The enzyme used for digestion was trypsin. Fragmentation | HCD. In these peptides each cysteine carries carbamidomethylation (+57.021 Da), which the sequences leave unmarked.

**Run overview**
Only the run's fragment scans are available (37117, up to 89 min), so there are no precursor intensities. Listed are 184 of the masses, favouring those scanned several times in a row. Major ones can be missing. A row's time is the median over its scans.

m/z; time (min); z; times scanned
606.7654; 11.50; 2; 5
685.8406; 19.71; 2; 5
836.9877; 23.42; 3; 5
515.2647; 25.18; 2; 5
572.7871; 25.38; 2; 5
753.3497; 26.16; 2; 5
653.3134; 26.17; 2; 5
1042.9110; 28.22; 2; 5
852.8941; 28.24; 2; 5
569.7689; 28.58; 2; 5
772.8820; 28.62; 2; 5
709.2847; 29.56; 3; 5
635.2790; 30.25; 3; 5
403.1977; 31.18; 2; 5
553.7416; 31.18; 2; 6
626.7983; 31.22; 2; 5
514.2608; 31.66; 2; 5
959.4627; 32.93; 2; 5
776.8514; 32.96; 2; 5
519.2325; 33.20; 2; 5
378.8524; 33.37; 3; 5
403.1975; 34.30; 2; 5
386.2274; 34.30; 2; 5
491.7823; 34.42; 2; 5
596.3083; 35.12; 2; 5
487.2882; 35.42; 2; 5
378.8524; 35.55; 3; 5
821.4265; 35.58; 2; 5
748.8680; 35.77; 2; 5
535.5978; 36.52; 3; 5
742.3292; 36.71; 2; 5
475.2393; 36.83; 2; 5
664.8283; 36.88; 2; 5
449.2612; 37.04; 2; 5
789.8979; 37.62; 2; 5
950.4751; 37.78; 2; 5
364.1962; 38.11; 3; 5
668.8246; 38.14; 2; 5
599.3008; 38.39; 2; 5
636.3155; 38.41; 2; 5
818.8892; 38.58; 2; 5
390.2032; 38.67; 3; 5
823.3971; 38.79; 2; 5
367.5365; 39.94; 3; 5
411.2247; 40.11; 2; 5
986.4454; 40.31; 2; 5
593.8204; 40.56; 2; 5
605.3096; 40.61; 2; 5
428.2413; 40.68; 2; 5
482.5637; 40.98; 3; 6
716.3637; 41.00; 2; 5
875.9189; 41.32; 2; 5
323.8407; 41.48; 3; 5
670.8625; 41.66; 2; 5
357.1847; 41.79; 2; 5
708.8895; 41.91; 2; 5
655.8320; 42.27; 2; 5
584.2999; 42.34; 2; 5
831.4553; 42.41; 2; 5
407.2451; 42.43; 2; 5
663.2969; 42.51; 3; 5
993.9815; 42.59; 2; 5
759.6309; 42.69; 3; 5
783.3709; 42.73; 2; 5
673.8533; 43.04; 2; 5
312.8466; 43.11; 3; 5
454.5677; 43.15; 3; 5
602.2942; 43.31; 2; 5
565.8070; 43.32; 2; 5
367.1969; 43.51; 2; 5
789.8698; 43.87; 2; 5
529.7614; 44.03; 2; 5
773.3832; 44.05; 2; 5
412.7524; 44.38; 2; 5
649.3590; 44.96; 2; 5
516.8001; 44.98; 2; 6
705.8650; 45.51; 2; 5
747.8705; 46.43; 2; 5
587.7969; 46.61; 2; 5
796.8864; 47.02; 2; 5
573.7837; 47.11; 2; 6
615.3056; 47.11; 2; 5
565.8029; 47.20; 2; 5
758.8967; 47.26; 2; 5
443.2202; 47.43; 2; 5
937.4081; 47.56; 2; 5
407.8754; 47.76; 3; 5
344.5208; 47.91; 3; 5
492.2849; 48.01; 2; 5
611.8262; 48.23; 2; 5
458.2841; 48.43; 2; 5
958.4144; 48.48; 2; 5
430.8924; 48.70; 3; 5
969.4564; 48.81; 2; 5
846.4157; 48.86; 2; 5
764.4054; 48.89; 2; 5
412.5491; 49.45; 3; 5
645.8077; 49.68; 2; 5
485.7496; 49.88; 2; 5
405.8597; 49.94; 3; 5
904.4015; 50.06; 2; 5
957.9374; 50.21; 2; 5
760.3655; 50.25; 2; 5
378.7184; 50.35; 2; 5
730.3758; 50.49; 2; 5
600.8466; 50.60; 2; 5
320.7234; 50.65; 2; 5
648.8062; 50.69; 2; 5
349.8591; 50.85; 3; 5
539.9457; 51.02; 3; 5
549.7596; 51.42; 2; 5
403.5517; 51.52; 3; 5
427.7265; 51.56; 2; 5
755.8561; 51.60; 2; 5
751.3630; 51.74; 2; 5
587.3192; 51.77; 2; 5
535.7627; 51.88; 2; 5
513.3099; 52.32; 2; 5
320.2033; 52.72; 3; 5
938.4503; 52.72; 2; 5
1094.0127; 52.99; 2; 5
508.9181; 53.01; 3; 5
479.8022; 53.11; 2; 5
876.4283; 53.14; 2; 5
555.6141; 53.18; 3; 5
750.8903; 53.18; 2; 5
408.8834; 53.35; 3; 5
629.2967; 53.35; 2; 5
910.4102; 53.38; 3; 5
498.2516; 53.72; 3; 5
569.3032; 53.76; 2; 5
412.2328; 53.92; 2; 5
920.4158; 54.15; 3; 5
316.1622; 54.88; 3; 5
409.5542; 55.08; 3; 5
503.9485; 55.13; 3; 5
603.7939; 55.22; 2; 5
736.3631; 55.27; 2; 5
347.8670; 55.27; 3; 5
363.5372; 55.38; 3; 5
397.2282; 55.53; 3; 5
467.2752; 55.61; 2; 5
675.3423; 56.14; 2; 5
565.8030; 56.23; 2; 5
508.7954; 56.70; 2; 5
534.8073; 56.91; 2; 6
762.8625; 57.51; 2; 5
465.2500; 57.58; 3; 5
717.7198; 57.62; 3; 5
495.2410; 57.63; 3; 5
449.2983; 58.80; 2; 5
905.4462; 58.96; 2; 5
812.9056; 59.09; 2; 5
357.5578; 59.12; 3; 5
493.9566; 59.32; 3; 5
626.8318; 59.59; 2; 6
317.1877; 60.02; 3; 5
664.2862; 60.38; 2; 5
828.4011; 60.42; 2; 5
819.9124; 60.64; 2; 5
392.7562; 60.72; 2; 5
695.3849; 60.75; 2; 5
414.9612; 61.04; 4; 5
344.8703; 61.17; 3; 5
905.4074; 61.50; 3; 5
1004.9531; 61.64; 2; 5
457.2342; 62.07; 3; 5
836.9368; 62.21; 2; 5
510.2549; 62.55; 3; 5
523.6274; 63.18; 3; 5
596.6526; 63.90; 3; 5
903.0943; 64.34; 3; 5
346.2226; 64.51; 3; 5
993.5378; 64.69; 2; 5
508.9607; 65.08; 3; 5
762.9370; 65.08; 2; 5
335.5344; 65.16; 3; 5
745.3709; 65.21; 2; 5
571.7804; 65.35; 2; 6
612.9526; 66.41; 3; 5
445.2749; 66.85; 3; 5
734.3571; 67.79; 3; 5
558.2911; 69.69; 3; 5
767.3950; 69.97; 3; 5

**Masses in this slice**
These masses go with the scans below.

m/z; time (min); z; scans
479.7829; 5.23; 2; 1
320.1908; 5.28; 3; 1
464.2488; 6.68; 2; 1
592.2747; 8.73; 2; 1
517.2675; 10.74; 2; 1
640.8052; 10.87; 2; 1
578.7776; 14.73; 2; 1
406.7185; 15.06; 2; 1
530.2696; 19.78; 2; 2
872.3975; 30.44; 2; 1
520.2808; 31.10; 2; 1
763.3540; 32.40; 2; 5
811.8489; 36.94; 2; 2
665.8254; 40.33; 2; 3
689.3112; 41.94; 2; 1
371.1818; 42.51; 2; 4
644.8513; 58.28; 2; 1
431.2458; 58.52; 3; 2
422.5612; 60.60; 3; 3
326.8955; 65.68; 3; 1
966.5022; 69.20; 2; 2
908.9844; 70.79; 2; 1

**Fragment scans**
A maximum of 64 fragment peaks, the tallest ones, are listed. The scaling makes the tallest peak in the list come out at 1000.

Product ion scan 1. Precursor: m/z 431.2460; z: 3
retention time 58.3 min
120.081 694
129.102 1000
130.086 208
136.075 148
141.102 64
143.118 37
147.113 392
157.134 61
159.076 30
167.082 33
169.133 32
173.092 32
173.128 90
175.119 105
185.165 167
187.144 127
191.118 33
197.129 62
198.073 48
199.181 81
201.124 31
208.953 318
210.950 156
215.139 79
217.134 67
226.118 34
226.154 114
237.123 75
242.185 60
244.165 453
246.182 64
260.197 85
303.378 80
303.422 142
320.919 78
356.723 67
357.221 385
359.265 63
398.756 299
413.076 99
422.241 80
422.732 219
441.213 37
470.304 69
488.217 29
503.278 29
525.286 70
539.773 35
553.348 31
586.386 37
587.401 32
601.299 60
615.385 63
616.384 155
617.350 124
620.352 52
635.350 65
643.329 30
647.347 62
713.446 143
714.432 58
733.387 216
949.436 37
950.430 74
What it could be: not identified

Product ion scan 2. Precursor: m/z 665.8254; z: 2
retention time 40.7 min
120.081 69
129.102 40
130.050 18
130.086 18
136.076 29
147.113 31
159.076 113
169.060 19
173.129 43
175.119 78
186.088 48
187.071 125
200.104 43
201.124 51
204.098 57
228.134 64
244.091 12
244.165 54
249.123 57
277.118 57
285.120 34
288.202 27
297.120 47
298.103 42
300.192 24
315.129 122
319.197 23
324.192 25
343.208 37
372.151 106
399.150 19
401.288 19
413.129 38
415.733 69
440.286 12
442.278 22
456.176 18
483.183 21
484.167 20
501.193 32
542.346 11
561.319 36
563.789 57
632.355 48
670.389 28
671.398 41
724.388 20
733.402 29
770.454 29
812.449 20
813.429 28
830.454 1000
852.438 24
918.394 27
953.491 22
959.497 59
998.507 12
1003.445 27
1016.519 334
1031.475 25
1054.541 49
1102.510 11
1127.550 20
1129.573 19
What it could be:
1) DAQGEPTACLIR - 99%
What each peak is: {"a(2)": 159.08, "b(2)-H2O": 169.06, "y(1)": 175.12, "internal QG": 186.09, "b(2)": 187.07, "internal AQ": 200.10, "y(2)": 288.20, "b(3)-H2O": 297.12, "b(3)-NH3": 298.10, "b(3)": 315.13, "b(4)": 372.15, "y(3)": 401.29, "y(7)++": 415.73, "b(5)-H2O": 483.18, "b(5)-NH3": 484.17, "b(5)": 501.19, "y(4)": 561.32, "y(10)-H2O++": 563.79, "y(5)": 632.36, "y(6)": 733.40, "y(7)-H2O": 812.45, "y(7)-NH3": 813.43, "y(7)": 830.45, "y(8)": 959.50, "y(9)-H2O": 998.51, "y(9)": 1016.52, "y(10)-NH3": 1127.55}

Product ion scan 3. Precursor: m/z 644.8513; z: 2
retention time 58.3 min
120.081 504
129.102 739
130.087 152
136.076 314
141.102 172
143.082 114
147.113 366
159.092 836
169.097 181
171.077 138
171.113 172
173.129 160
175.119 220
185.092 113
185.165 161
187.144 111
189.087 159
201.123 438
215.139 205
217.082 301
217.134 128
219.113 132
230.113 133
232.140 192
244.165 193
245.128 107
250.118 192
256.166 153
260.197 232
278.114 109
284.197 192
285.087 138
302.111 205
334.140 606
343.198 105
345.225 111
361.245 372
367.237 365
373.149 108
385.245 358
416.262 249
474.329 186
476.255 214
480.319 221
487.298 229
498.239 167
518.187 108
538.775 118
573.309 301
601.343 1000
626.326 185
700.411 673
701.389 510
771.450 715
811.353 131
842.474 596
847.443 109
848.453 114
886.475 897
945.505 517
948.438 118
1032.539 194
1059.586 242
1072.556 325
What it could be:
1) AALSPFPSSVSPK selected as M+1 - 99%
What each peak is: {"immonium F": 120.08, "y(1)-H2O": 129.10, "y(1)-NH3": 130.09, "b(2)": 143.08, "y(1)": 147.11, "y(2)": 244.17, "b(3)": 256.17, "b(4)": 343.20, "y(11)++": 573.31, "y(7)": 701.39, "y(8)": 848.45, "y(9)": 945.51, "y(10)": 1032.54}

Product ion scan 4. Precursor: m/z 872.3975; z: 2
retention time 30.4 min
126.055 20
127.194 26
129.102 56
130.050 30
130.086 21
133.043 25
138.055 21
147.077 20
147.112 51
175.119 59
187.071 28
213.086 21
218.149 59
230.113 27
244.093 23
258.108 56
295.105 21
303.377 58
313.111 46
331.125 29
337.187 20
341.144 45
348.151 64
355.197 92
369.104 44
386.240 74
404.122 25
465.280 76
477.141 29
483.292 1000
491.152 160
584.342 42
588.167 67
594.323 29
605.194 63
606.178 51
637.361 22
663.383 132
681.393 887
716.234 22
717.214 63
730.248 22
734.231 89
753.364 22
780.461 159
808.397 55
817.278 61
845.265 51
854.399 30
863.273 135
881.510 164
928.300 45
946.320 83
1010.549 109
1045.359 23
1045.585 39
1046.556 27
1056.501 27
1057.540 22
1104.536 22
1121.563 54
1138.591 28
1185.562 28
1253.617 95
What it could be:
1) [+42.0106]-SSNCDQETVPTPPAAK - 99%
What each peak is: {"y(1)-H2O": 129.10, "b(1)": 130.05, "y(1)-NH3": 130.09, "immonium C(cam)": 133.04, "y(1)": 147.11, "y(2)": 218.15, "internal QE-CO": 230.11, "internal DQ": 244.09, "internal QE": 258.11, "b(3)-H2O": 313.11, "b(3)": 331.13, "internal PPAA": 337.19, "y(4)": 386.24, "internal CDQ": 404.12, "internal SNCD": 477.14, "y(5)": 483.29, "b(4)": 491.15, "y(6)": 584.34, "b(5)-H2O": 588.17, "b(5)": 606.18, "y(7)-H2O": 663.38, "y(7)": 681.39, "b(6)-H2O": 716.23, "b(6)-NH3": 717.21, "b(6)": 734.23, "y(8)": 780.46, "b(7)-H2O": 845.27, "b(7)": 863.27, "y(9)": 881.51, "b(8)-H2O": 946.32, "y(10)": 1010.55, "y(11)-NH3": 1121.56, "y(11)": 1138.59, "y(12)": 1253.62}

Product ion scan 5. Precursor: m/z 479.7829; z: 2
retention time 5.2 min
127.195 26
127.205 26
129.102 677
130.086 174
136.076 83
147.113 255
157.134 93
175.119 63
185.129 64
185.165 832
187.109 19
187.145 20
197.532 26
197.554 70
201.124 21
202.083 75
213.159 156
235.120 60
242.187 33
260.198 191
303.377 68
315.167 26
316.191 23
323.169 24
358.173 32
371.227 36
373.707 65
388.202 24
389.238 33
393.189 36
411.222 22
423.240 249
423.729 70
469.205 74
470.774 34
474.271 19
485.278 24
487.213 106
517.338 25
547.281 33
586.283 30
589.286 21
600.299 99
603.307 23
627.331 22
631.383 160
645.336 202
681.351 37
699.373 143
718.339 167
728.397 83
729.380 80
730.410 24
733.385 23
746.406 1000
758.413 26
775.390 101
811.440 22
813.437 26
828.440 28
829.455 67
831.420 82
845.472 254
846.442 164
What it could be:
1) LVDNKELK - 99%
What each peak is: {"y(1)-H2O": 129.10, "y(1)-NH3": 130.09, "y(1)": 147.11, "a(2)": 185.17, "b(2)": 213.16, "y(2)-H2O": 242.19, "y(2)": 260.20, "y(5)++": 316.19, "internal DNK": 358.17, "y(3)-H2O": 371.23, "y(6)++": 373.71, "y(3)": 389.24, "y(7)++": 423.24, "precursor-H2O++": 470.77, "internal DNKE": 487.21, "y(4)": 517.34, "y(5)": 631.38, "b(6)-H2O": 681.35, "b(6)": 699.37, "y(6)-H2O": 728.40, "y(6)-NH3": 729.38, "y(6)": 746.41, "y(7)-NH3": 828.44, "y(7)": 845.47}

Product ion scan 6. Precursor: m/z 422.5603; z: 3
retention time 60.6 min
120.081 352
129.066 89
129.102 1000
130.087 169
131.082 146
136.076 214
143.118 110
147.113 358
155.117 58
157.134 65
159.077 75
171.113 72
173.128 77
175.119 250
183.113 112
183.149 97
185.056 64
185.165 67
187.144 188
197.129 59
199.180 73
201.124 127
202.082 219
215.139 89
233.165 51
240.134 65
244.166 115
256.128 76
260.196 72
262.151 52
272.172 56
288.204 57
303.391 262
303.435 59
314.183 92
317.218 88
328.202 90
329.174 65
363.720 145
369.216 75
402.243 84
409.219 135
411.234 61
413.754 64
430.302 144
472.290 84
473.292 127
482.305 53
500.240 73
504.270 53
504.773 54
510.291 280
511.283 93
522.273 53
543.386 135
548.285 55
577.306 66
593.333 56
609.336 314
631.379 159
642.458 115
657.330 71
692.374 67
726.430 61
What it could be:
1) KAGGPVM[+15.9949]VTFSR - 99%
What each peak is: {"b(3)-H2O++": 120.08, "y(1)": 175.12, "b(2)-NH3": 183.11, "b(3)-NH3": 240.13, "y(2)": 262.15, "b(4)": 314.18, "b(7)++": 329.17, "y(3)": 409.22, "b(5)": 411.23, "y(5)": 609.34, "y(6)-CH4SO": 692.37}

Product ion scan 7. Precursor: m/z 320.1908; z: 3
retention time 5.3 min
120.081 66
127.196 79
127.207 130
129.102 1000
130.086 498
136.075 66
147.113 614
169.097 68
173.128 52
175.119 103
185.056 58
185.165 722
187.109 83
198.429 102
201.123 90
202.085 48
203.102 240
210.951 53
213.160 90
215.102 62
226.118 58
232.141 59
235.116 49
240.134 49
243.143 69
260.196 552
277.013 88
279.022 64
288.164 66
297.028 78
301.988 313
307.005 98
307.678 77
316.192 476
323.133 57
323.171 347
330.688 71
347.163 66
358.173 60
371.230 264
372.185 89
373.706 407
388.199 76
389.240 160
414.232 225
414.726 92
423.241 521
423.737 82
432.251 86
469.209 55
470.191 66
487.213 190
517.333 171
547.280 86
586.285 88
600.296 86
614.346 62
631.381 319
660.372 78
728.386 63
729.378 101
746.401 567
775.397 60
Same neutral mass as scan 5, in a different charge state and at about the same time. Recurring here: that scan's y(2), y(3), y(4), y(5), y(5)++, y(6), y(6)++ and y(7)++.
What it could be:
1) LVDNKELK - 99%
What each peak is: {"y(1)-H2O": 129.10, "y(1)-NH3": 130.09, "y(1)": 147.11, "a(2)": 185.17, "internal VD-CO": 187.11, "b(2)": 213.16, "internal VD": 215.10, "internal NK": 243.14, "y(2)": 260.20, "y(5)-NH3++": 307.68, "y(5)++": 316.19, "internal DNK": 358.17, "y(3)-H2O": 371.23, "internal NKE": 372.19, "y(6)++": 373.71, "y(3)": 389.24, "y(7)-H2O++": 414.23, "y(7)-NH3++": 414.73, "y(7)++": 423.24, "internal DNKE": 487.21, "y(4)": 517.33, "y(5)-NH3": 614.35, "y(5)": 631.38, "y(6)-NH3": 729.38, "y(6)": 746.40}

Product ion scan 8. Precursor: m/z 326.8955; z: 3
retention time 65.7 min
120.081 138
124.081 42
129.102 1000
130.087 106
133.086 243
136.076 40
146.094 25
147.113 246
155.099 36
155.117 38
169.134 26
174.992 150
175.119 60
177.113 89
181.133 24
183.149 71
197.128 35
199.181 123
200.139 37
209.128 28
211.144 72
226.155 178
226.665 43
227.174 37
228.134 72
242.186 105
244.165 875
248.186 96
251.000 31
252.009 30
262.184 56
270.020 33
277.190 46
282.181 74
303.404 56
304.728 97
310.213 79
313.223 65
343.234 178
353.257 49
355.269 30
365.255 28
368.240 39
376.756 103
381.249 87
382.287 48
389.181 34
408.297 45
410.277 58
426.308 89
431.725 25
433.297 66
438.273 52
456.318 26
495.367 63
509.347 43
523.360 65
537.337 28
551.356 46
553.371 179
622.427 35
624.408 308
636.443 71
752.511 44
What it could be:
1) ILKAPIVPK - 99%
What each peak is: {"y(1)-H2O": 129.10, "y(1)-NH3": 130.09, "y(1)": 147.11, "b(3)-H2O++": 169.13, "internal PI-CO": 183.15, "internal VP": 197.13, "a(2)": 199.18, "internal KA": 200.14, "internal PI": 211.14, "y(2)-H2O": 226.16, "b(2)": 227.17, "internal LK": 242.19, "y(2)": 244.17, "b(5)++": 262.18, "y(5)++": 277.19, "internal API": 282.18, "b(6)-NH3++": 310.21, "internal LKA": 313.22, "y(3)": 343.23, "b(3)": 355.27, "y(7)-NH3++": 368.24, "y(7)++": 376.76, "internal APIV": 381.25, "b(4)-H2O": 408.30, "internal LKAP": 410.28, "b(4)": 426.31, "y(8)++": 433.30, "y(4)": 456.32, "a(5)": 495.37, "b(5)": 523.36, "y(5)": 553.37, "y(6)": 624.41, "b(6)": 636.44}

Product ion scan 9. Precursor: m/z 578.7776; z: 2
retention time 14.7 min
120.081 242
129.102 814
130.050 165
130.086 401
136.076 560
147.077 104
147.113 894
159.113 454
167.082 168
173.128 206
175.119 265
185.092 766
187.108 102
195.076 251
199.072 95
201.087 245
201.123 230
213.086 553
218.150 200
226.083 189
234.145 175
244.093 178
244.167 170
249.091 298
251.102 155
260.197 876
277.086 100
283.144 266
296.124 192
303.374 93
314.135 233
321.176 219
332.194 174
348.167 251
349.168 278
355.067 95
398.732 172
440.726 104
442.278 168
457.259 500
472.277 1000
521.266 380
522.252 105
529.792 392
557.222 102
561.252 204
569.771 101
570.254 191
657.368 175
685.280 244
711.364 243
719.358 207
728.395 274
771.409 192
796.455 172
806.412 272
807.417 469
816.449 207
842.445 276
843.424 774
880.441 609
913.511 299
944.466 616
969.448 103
What it could be:
1) DPTDQQPDIK - 99%
What each peak is: {"y(1)-H2O": 129.10, "y(1)-NH3": 130.09, "y(1)": 147.11, "a(2)": 185.09, "b(2)-H2O": 195.08, "b(2)": 213.09, "internal DQ": 244.09, "y(2)": 260.20, "b(3)-H2O": 296.12, "b(3)": 314.14, "y(4)": 472.28, "y(9)++": 521.27, "b(5)": 557.22, "precursor-H2O++": 569.77, "internal PTDQQ": 570.25, "b(6)": 685.28, "y(6)-NH3": 711.36, "y(6)": 728.40, "y(7)": 843.42, "y(8)": 944.47}

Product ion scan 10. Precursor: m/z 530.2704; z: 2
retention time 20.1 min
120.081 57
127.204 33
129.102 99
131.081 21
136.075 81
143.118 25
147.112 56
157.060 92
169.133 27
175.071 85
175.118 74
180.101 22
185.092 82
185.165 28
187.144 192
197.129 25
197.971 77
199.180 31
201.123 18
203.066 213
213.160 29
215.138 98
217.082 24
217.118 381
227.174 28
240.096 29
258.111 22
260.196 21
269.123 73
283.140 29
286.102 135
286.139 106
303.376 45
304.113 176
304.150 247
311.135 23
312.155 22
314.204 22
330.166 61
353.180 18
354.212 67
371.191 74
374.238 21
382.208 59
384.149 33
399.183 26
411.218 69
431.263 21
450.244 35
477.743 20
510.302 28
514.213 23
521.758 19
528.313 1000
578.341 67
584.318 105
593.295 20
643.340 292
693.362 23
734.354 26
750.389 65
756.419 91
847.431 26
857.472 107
What it could be:
1) SDTLDPGNIK - 99%
What each peak is: {"y(1)-H2O": 129.10, "y(1)": 147.11, "a(2)": 175.07, "internal TL-CO": 187.14, "internal TL-H2O": 197.13, "b(2)": 203.07, "internal TL": 215.14, "internal DT": 217.08, "y(2)": 260.20, "internal PGN": 269.12, "b(3)-H2O": 286.10, "b(3)": 304.11, "internal DTL-H2O": 312.16, "internal DTL": 330.17, "y(3)": 374.24, "internal PGNI": 382.21, "internal DPGN": 384.15, "b(4)-H2O": 399.18, "y(4)": 431.26, "y(9)-H2O++": 477.74, "b(5)-H2O": 514.21, "precursor-NH3++": 521.76, "y(5)": 528.31, "y(6)": 643.34, "y(7)": 756.42, "y(8)": 857.47}

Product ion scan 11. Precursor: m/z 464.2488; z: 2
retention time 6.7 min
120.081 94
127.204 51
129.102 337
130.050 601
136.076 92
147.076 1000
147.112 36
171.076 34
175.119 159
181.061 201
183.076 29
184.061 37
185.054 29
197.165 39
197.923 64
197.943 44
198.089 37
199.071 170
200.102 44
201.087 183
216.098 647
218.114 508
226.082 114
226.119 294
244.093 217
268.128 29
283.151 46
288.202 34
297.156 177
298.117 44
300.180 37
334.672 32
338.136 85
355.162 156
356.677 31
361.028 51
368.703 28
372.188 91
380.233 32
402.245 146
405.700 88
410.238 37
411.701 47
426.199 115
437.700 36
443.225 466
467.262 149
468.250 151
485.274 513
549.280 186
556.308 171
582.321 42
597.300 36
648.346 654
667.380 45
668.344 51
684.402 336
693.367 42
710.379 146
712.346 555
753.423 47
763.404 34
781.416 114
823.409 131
What it could be:
1) NEKLPQAQ - 99%
What each peak is: {"y(1)-NH3": 130.05, "y(1)": 147.08, "y(2)-H2O": 200.10, "y(2)-NH3": 201.09, "a(2)": 216.10, "y(2)": 218.11, "b(2)-H2O": 226.08, "internal PQ": 226.12, "b(2)": 244.09, "b(5)-NH3++": 283.15, "internal PQA": 297.16, "b(3)-NH3": 355.16, "b(3)": 372.19, "internal LPQA": 410.24, "y(4)-NH3": 426.20, "y(4)": 443.23, "b(4)-H2O": 467.26, "b(4)-NH3": 468.25, "b(4)": 485.27, "y(5)": 556.31, "b(5)": 582.32, "y(6)-NH3": 667.38, "y(6)": 684.40, "b(6)": 710.38, "a(7)": 753.42, "b(7)-H2O": 763.40, "b(7)": 781.42}

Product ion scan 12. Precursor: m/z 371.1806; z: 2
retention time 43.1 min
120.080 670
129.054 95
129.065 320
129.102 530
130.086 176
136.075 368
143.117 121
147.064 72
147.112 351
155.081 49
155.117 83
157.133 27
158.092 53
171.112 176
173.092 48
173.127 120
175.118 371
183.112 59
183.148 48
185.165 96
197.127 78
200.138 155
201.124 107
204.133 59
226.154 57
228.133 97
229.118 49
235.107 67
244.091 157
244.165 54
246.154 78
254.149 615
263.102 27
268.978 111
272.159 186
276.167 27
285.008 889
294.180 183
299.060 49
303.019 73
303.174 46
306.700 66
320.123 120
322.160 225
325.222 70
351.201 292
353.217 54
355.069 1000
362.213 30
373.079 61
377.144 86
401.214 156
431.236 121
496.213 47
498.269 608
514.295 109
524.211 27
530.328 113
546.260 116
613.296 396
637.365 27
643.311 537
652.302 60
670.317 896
What it could be:
1) AGDFGFK - 99%
What each peak is: {"immonium F": 120.08, "b(2)": 129.07, "y(1)-H2O": 129.10, "y(1)-NH3": 130.09, "y(1)": 147.11, "b(3)": 244.09, "y(2)-H2O": 276.17, "y(2)": 294.18, "internal GDF": 320.12, "y(3)": 351.20, "internal GDFG": 377.14, "y(4)": 498.27, "y(5)": 613.30, "y(6)-H2O": 652.30, "y(6)": 670.32}

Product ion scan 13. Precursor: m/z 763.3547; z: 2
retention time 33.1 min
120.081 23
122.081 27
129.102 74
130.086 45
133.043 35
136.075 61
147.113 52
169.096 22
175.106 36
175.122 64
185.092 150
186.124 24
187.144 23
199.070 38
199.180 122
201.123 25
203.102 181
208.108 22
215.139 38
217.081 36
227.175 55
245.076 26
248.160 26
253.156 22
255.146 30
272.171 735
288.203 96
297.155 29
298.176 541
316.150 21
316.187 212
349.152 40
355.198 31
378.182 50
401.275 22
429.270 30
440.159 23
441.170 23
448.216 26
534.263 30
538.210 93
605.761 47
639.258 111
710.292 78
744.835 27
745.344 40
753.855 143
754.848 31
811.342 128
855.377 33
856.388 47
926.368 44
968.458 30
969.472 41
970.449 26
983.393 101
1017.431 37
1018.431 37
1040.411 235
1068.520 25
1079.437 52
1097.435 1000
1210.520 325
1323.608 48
What it could be:
1) TTIIGGGDTATCCAK - 99%
What each peak is: {"y(1)-H2O": 129.10, "y(1)-NH3": 130.09, "immonium C(cam)": 133.04, "y(1)": 147.11, "a(2)": 175.11, "b(2)-H2O": 185.09, "internal TI-CO": 187.14, "internal DT-H2O": 199.07, "internal II-CO": 199.18, "y(2)-NH3": 201.12, "b(2)": 203.10, "internal TI": 215.14, "internal DT": 217.08, "internal II": 227.18, "b(3)-H2O": 298.18, "b(3)": 316.19, "y(3)": 378.18, "a(4)": 401.28, "b(4)": 429.27, "y(4)": 538.21, "y(12)++": 605.76, "y(5)": 639.26, "y(6)": 710.29, "y(7)": 811.34, "y(8)": 926.37, "y(9)": 983.39, "y(10)": 1040.41, "y(11)": 1097.44, "y(12)": 1210.52, "y(13)": 1323.61}

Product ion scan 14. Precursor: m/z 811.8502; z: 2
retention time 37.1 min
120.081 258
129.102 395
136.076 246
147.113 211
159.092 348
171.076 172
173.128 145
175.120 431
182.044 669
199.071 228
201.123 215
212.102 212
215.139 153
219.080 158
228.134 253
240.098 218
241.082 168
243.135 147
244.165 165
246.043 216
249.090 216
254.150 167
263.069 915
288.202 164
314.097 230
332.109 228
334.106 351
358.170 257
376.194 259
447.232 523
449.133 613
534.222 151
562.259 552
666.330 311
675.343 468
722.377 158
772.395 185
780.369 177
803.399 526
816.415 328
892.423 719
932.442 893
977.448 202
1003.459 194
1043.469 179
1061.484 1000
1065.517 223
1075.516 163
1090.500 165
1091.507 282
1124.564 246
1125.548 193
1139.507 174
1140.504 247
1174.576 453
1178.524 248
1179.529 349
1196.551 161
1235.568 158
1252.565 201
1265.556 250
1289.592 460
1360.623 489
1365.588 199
What it could be:
1) DM[+15.9949]ADLEEQLDASNR - 99%
What each peak is: {"y(1)": 175.12, "b(2)-CH4SO": 199.07, "internal LE-CO": 215.14, "internal M[+15.9949]A": 219.08, "internal LE": 243.14, "b(2)": 263.07, "b(3)": 334.11, "y(3)": 376.19, "y(4)": 447.23, "b(4)": 449.13, "y(5)": 562.26, "y(6)": 675.34, "y(7)": 803.40, "y(8)": 932.44, "y(9)-H2O": 1043.47, "y(9)": 1061.48, "y(10)": 1174.58, "y(11)": 1289.59, "y(12)": 1360.62}

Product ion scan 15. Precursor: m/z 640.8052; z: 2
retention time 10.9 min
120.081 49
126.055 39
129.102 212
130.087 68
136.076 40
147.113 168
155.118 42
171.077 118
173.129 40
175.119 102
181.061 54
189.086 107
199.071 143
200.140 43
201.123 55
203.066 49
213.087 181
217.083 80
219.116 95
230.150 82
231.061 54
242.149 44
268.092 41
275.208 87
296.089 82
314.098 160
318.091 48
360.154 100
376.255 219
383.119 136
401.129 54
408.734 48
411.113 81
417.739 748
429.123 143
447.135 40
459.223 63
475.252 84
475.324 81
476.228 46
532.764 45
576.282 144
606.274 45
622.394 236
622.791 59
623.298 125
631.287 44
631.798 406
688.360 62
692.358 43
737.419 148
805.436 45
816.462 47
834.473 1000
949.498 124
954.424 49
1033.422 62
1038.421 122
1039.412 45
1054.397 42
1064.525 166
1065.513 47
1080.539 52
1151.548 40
What it could be:
1) ESDDPDFVTKK - 99%
What each peak is: {"immonium F": 120.08, "y(1)-H2O": 129.10, "y(1)-NH3": 130.09, "y(1)": 147.11, "internal VT-CO": 173.13, "a(2)": 189.09, "b(2)-H2O": 199.07, "internal VT": 201.12, "internal SD": 203.07, "internal DP": 213.09, "b(2)": 217.08, "internal TK": 230.15, "internal DD": 231.06, "y(2)": 275.21, "b(3)-H2O": 314.10, "internal SDD": 318.09, "internal PDF": 360.15, "y(3)": 376.26, "y(7)-H2O++": 408.73, "y(7)++": 417.74, "b(4)-H2O": 429.12, "b(4)": 447.14, "internal PDFV": 459.22, "y(8)++": 475.25, "y(4)": 475.32, "y(9)++": 532.76, "y(10)++": 576.28, "y(5)": 622.39, "precursor-H2O++": 631.80, "y(6)": 737.42, "y(7)-H2O": 816.46, "y(7)": 834.47, "y(8)": 949.50, "y(9)": 1064.53, "y(10)": 1151.55}

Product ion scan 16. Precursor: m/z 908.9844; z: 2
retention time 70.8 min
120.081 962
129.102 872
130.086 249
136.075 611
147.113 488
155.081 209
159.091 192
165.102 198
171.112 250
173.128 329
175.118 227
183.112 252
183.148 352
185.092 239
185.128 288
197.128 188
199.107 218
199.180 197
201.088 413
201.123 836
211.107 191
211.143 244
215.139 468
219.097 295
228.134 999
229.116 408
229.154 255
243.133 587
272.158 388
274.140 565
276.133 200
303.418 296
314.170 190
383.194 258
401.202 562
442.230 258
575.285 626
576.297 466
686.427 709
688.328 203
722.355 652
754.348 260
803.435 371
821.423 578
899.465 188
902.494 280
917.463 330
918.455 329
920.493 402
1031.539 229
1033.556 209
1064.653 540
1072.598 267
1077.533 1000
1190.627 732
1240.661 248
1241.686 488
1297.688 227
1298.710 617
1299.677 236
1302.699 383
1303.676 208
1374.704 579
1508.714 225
What it could be:
1) SLAEITEGLVNLKESNV selected as M+1 - 90%
What each peak is: {"a(2)": 173.13, "b(2)-H2O": 183.11, "b(2)": 201.12, "b(3)": 272.16, "b(4)-H2O": 383.19, "b(4)": 401.20, "y(5)": 576.30, "y(7)": 803.44, "y(8)": 902.49, "y(10)": 1072.60, "b(12)": 1240.66, "y(12)": 1302.70}

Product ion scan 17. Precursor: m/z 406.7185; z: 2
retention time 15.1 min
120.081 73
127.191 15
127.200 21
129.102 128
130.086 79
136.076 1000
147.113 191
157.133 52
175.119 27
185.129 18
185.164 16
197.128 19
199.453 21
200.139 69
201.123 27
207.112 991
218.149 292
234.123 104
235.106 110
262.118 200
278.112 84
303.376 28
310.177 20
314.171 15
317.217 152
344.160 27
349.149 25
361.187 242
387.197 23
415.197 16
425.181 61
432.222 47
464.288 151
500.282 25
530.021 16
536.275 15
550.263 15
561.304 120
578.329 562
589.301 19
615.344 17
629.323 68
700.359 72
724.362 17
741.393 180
What it could be:
1) AYNFVAK - 99%
What each peak is: {"immonium F": 120.08, "y(1)-H2O": 129.10, "y(1)-NH3": 130.09, "immonium Y": 136.08, "y(1)": 147.11, "y(2)-H2O": 200.14, "y(2)-NH3": 201.12, "a(2)": 207.11, "y(2)": 218.15, "internal NF-CO": 234.12, "b(2)": 235.11, "internal NF": 262.12, "internal YN": 278.11, "y(3)": 317.22, "b(3)": 349.15, "internal NFV": 361.19, "internal YNF": 425.18, "internal NFVA": 432.22, "y(4)": 464.29, "y(5)-NH3": 561.30, "y(5)": 578.33, "y(6)-NH3": 724.36, "y(6)": 741.39}

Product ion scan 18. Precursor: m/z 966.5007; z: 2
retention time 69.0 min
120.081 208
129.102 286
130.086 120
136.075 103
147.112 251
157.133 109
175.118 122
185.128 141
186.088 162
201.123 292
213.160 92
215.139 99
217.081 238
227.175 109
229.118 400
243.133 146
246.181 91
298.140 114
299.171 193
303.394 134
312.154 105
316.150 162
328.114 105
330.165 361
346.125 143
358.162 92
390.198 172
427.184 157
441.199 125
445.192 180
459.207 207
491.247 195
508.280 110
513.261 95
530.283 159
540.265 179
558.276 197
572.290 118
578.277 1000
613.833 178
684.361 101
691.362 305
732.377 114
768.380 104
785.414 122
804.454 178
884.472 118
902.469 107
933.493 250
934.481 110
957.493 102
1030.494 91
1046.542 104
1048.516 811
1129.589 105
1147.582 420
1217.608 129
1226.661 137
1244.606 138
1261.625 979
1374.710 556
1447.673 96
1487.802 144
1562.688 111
What it could be:
1) VESELLNVDELISTNEK - 90%
What each peak is: {"y(1)-H2O": 129.10, "y(1)-NH3": 130.09, "y(1)": 147.11, "a(2)": 201.12, "internal EL-CO": 215.14, "internal ES": 217.08, "internal LL": 227.18, "b(2)": 229.12, "internal EL": 243.13, "b(3)-H2O": 298.14, "internal SEL-H2O": 312.15, "b(3)": 316.15, "internal ESE-H2O": 328.11, "internal SEL": 330.17, "internal ESE": 346.13, "internal DEL": 358.16, "y(3)": 390.20, "b(4)-H2O": 427.18, "b(4)": 445.19, "internal ESEL": 459.21, "y(4)": 491.25, "a(5)": 530.28, "b(5)-H2O": 540.27, "b(5)": 558.28, "y(5)": 578.28, "y(6)": 691.36, "b(7)-NH3": 768.38, "b(8)": 884.47, "y(8)": 933.49, "precursor-H2O++": 957.49, "y(9)": 1048.52, "y(10)": 1147.58, "y(11)-NH3": 1244.61, "y(11)": 1261.63, "y(12)": 1374.71, "y(13)": 1487.80}

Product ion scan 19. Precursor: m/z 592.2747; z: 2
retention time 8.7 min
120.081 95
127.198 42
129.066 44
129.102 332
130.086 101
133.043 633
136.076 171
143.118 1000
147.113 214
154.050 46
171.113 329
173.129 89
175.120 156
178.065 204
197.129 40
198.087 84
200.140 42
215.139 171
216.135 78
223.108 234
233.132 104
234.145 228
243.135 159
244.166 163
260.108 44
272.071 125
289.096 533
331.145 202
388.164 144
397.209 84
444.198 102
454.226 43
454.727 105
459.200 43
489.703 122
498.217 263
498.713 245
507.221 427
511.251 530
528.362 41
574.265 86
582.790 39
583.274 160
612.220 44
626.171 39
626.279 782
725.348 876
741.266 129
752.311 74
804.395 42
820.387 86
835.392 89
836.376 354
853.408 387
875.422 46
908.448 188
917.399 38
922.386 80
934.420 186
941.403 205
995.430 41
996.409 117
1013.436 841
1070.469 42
What it could be:
1) AVCQVDGGYSK - 99%
What each peak is: {"y(1)-H2O": 129.10, "y(1)-NH3": 130.09, "immonium C(cam)": 133.04, "immonium Y": 136.08, "a(2)": 143.12, "y(1)": 147.11, "b(2)": 171.11, "y(2)-H2O": 216.14, "y(2)": 234.15, "internal VC": 260.11, "internal CQ": 289.10, "b(3)": 331.15, "internal VCQ": 388.16, "y(3)": 397.21, "y(4)": 454.23, "b(4)": 459.20, "y(9)-H2O++": 498.22, "y(9)-NH3++": 498.71, "y(9)++": 507.22, "y(5)": 511.25, "precursor-H2O++": 583.27, "y(6)": 626.28, "y(7)": 725.35, "y(8)-H2O": 835.39, "y(8)-NH3": 836.38, "y(8)": 853.41, "y(9)-H2O": 995.43, "y(9)-NH3": 996.41, "y(9)": 1013.44}

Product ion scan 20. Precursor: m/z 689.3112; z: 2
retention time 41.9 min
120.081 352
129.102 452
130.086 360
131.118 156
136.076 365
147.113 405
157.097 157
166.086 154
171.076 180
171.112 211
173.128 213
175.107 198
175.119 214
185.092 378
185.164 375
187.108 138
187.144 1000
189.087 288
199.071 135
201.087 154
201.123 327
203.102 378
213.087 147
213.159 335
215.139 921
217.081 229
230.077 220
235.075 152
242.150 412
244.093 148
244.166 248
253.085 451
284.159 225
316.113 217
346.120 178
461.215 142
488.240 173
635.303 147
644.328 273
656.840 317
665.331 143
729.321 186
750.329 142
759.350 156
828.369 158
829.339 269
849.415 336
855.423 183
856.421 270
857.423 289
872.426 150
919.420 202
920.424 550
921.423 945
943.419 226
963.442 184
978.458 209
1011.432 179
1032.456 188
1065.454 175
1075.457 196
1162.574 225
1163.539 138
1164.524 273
What it could be:
1) AEDVNVDFPDEK - 90%
What each peak is: {"immonium F": 120.08, "y(1)-H2O": 129.10, "y(1)-NH3": 130.09, "y(1)": 147.11, "b(2)": 201.09, "b(3)": 316.11, "y(4)": 488.24, "y(5)": 635.30, "y(6)": 750.33, "y(8)": 963.44}

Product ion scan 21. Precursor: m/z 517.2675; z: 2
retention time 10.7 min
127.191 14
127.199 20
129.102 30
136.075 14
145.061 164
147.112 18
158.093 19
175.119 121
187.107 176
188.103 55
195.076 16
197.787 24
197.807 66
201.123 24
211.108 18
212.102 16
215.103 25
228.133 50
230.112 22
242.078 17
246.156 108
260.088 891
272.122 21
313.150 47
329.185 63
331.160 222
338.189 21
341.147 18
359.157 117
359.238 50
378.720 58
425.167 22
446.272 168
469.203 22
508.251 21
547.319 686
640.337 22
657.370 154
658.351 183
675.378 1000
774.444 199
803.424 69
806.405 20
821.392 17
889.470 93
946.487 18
What it could be:
1) SGDVQTSLAR - 99%
What each peak is: {"b(2)": 145.06, "y(1)-NH3": 158.09, "y(1)": 175.12, "internal DV-CO": 187.11, "internal SL": 201.12, "internal QT-H2O": 212.10, "internal DV": 215.10, "internal VQ": 228.13, "internal QT": 230.11, "b(3)-H2O": 242.08, "y(2)": 246.16, "b(3)": 260.09, "internal GDV": 272.12, "y(6)-H2O++": 329.19, "a(4)": 331.16, "y(6)++": 338.19, "b(4)-H2O": 341.15, "b(4)": 359.16, "y(3)": 359.24, "y(7)-H2O++": 378.72, "y(4)": 446.27, "b(5)-H2O": 469.20, "y(5)": 547.32, "y(6)-H2O": 657.37, "y(6)-NH3": 658.35, "y(6)": 675.38, "y(7)": 774.44, "y(8)": 889.47, "y(9)": 946.49}

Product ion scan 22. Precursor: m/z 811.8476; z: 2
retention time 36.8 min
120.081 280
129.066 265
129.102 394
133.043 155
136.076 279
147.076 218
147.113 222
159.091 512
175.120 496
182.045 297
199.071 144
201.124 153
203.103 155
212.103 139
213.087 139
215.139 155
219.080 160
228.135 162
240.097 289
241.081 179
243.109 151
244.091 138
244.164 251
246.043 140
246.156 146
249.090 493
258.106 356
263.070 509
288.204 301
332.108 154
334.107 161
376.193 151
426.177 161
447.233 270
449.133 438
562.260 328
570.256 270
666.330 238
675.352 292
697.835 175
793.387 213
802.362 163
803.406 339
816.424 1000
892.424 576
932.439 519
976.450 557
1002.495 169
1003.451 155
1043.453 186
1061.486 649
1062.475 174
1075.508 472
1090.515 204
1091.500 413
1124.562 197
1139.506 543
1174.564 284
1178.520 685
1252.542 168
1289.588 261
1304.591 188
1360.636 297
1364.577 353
The same precursor as scan 14 and at about the same time. The peaks in common include scan 14's y(5), y(6), y(7), y(8), y(9), y(10), y(11) and y(12).
What it could be:
1) DM[+15.9949]ADLEEQLDASNR - 99%
What each peak is: {"y(1)": 175.12, "b(2)-CH4SO": 199.07, "b(2)": 263.07, "b(3)": 334.11, "y(3)": 376.19, "y(4)": 447.23, "b(4)": 449.13, "y(5)": 562.26, "y(6)": 675.35, "y(7)": 803.41, "y(8)": 932.44, "b(9)-H2O": 1043.45, "y(9)": 1061.49, "y(10)": 1174.56, "y(11)": 1289.59, "y(12)": 1360.64}

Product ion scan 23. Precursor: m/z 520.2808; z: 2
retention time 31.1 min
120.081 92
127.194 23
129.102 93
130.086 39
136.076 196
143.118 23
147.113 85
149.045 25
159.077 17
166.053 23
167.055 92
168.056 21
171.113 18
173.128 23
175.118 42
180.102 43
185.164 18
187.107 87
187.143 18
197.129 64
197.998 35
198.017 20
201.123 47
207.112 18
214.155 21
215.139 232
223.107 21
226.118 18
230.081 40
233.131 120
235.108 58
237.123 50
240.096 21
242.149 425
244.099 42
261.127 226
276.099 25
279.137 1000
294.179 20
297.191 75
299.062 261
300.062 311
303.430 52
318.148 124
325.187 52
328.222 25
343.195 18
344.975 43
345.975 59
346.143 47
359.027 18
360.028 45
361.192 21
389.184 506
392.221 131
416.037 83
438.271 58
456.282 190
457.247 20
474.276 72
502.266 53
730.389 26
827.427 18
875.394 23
What it could be: unassigned

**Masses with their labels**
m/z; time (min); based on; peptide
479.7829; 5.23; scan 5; LVDNKELK
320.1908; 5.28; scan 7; LVDNKELK
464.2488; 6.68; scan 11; NEKLPQAQ
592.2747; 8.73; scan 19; AVCQVDGGYSK
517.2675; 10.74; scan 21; SGDVQTSLAR
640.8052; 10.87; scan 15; ESDDPDFVTKK
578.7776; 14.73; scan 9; DPTDQQPDIK
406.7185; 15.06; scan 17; AYNFVAK
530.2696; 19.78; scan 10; SDTLDPGNIK
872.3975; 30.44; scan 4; [+42.0106]-SSNCDQETVPTPPAAK
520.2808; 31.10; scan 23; unlabelled
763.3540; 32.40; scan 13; TTIIGGGDTATCCAK
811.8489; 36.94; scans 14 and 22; DM[+15.9949]ADLEEQLDASNR
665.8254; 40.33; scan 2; DAQGEPTACLIR
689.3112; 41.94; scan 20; AEDVNVDFPDEK
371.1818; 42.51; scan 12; AGDFGFK
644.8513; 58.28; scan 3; AALSPFPSSVSPK selected as M+1
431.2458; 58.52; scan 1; unlabelled
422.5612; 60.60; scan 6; KAGGPVM[+15.9949]VTFSR
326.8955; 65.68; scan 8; ILKAPIVPK
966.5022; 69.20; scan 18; VESELLNVDELISTNEK
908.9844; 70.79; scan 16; SLAEITEGLVNLKESNV selected as M+1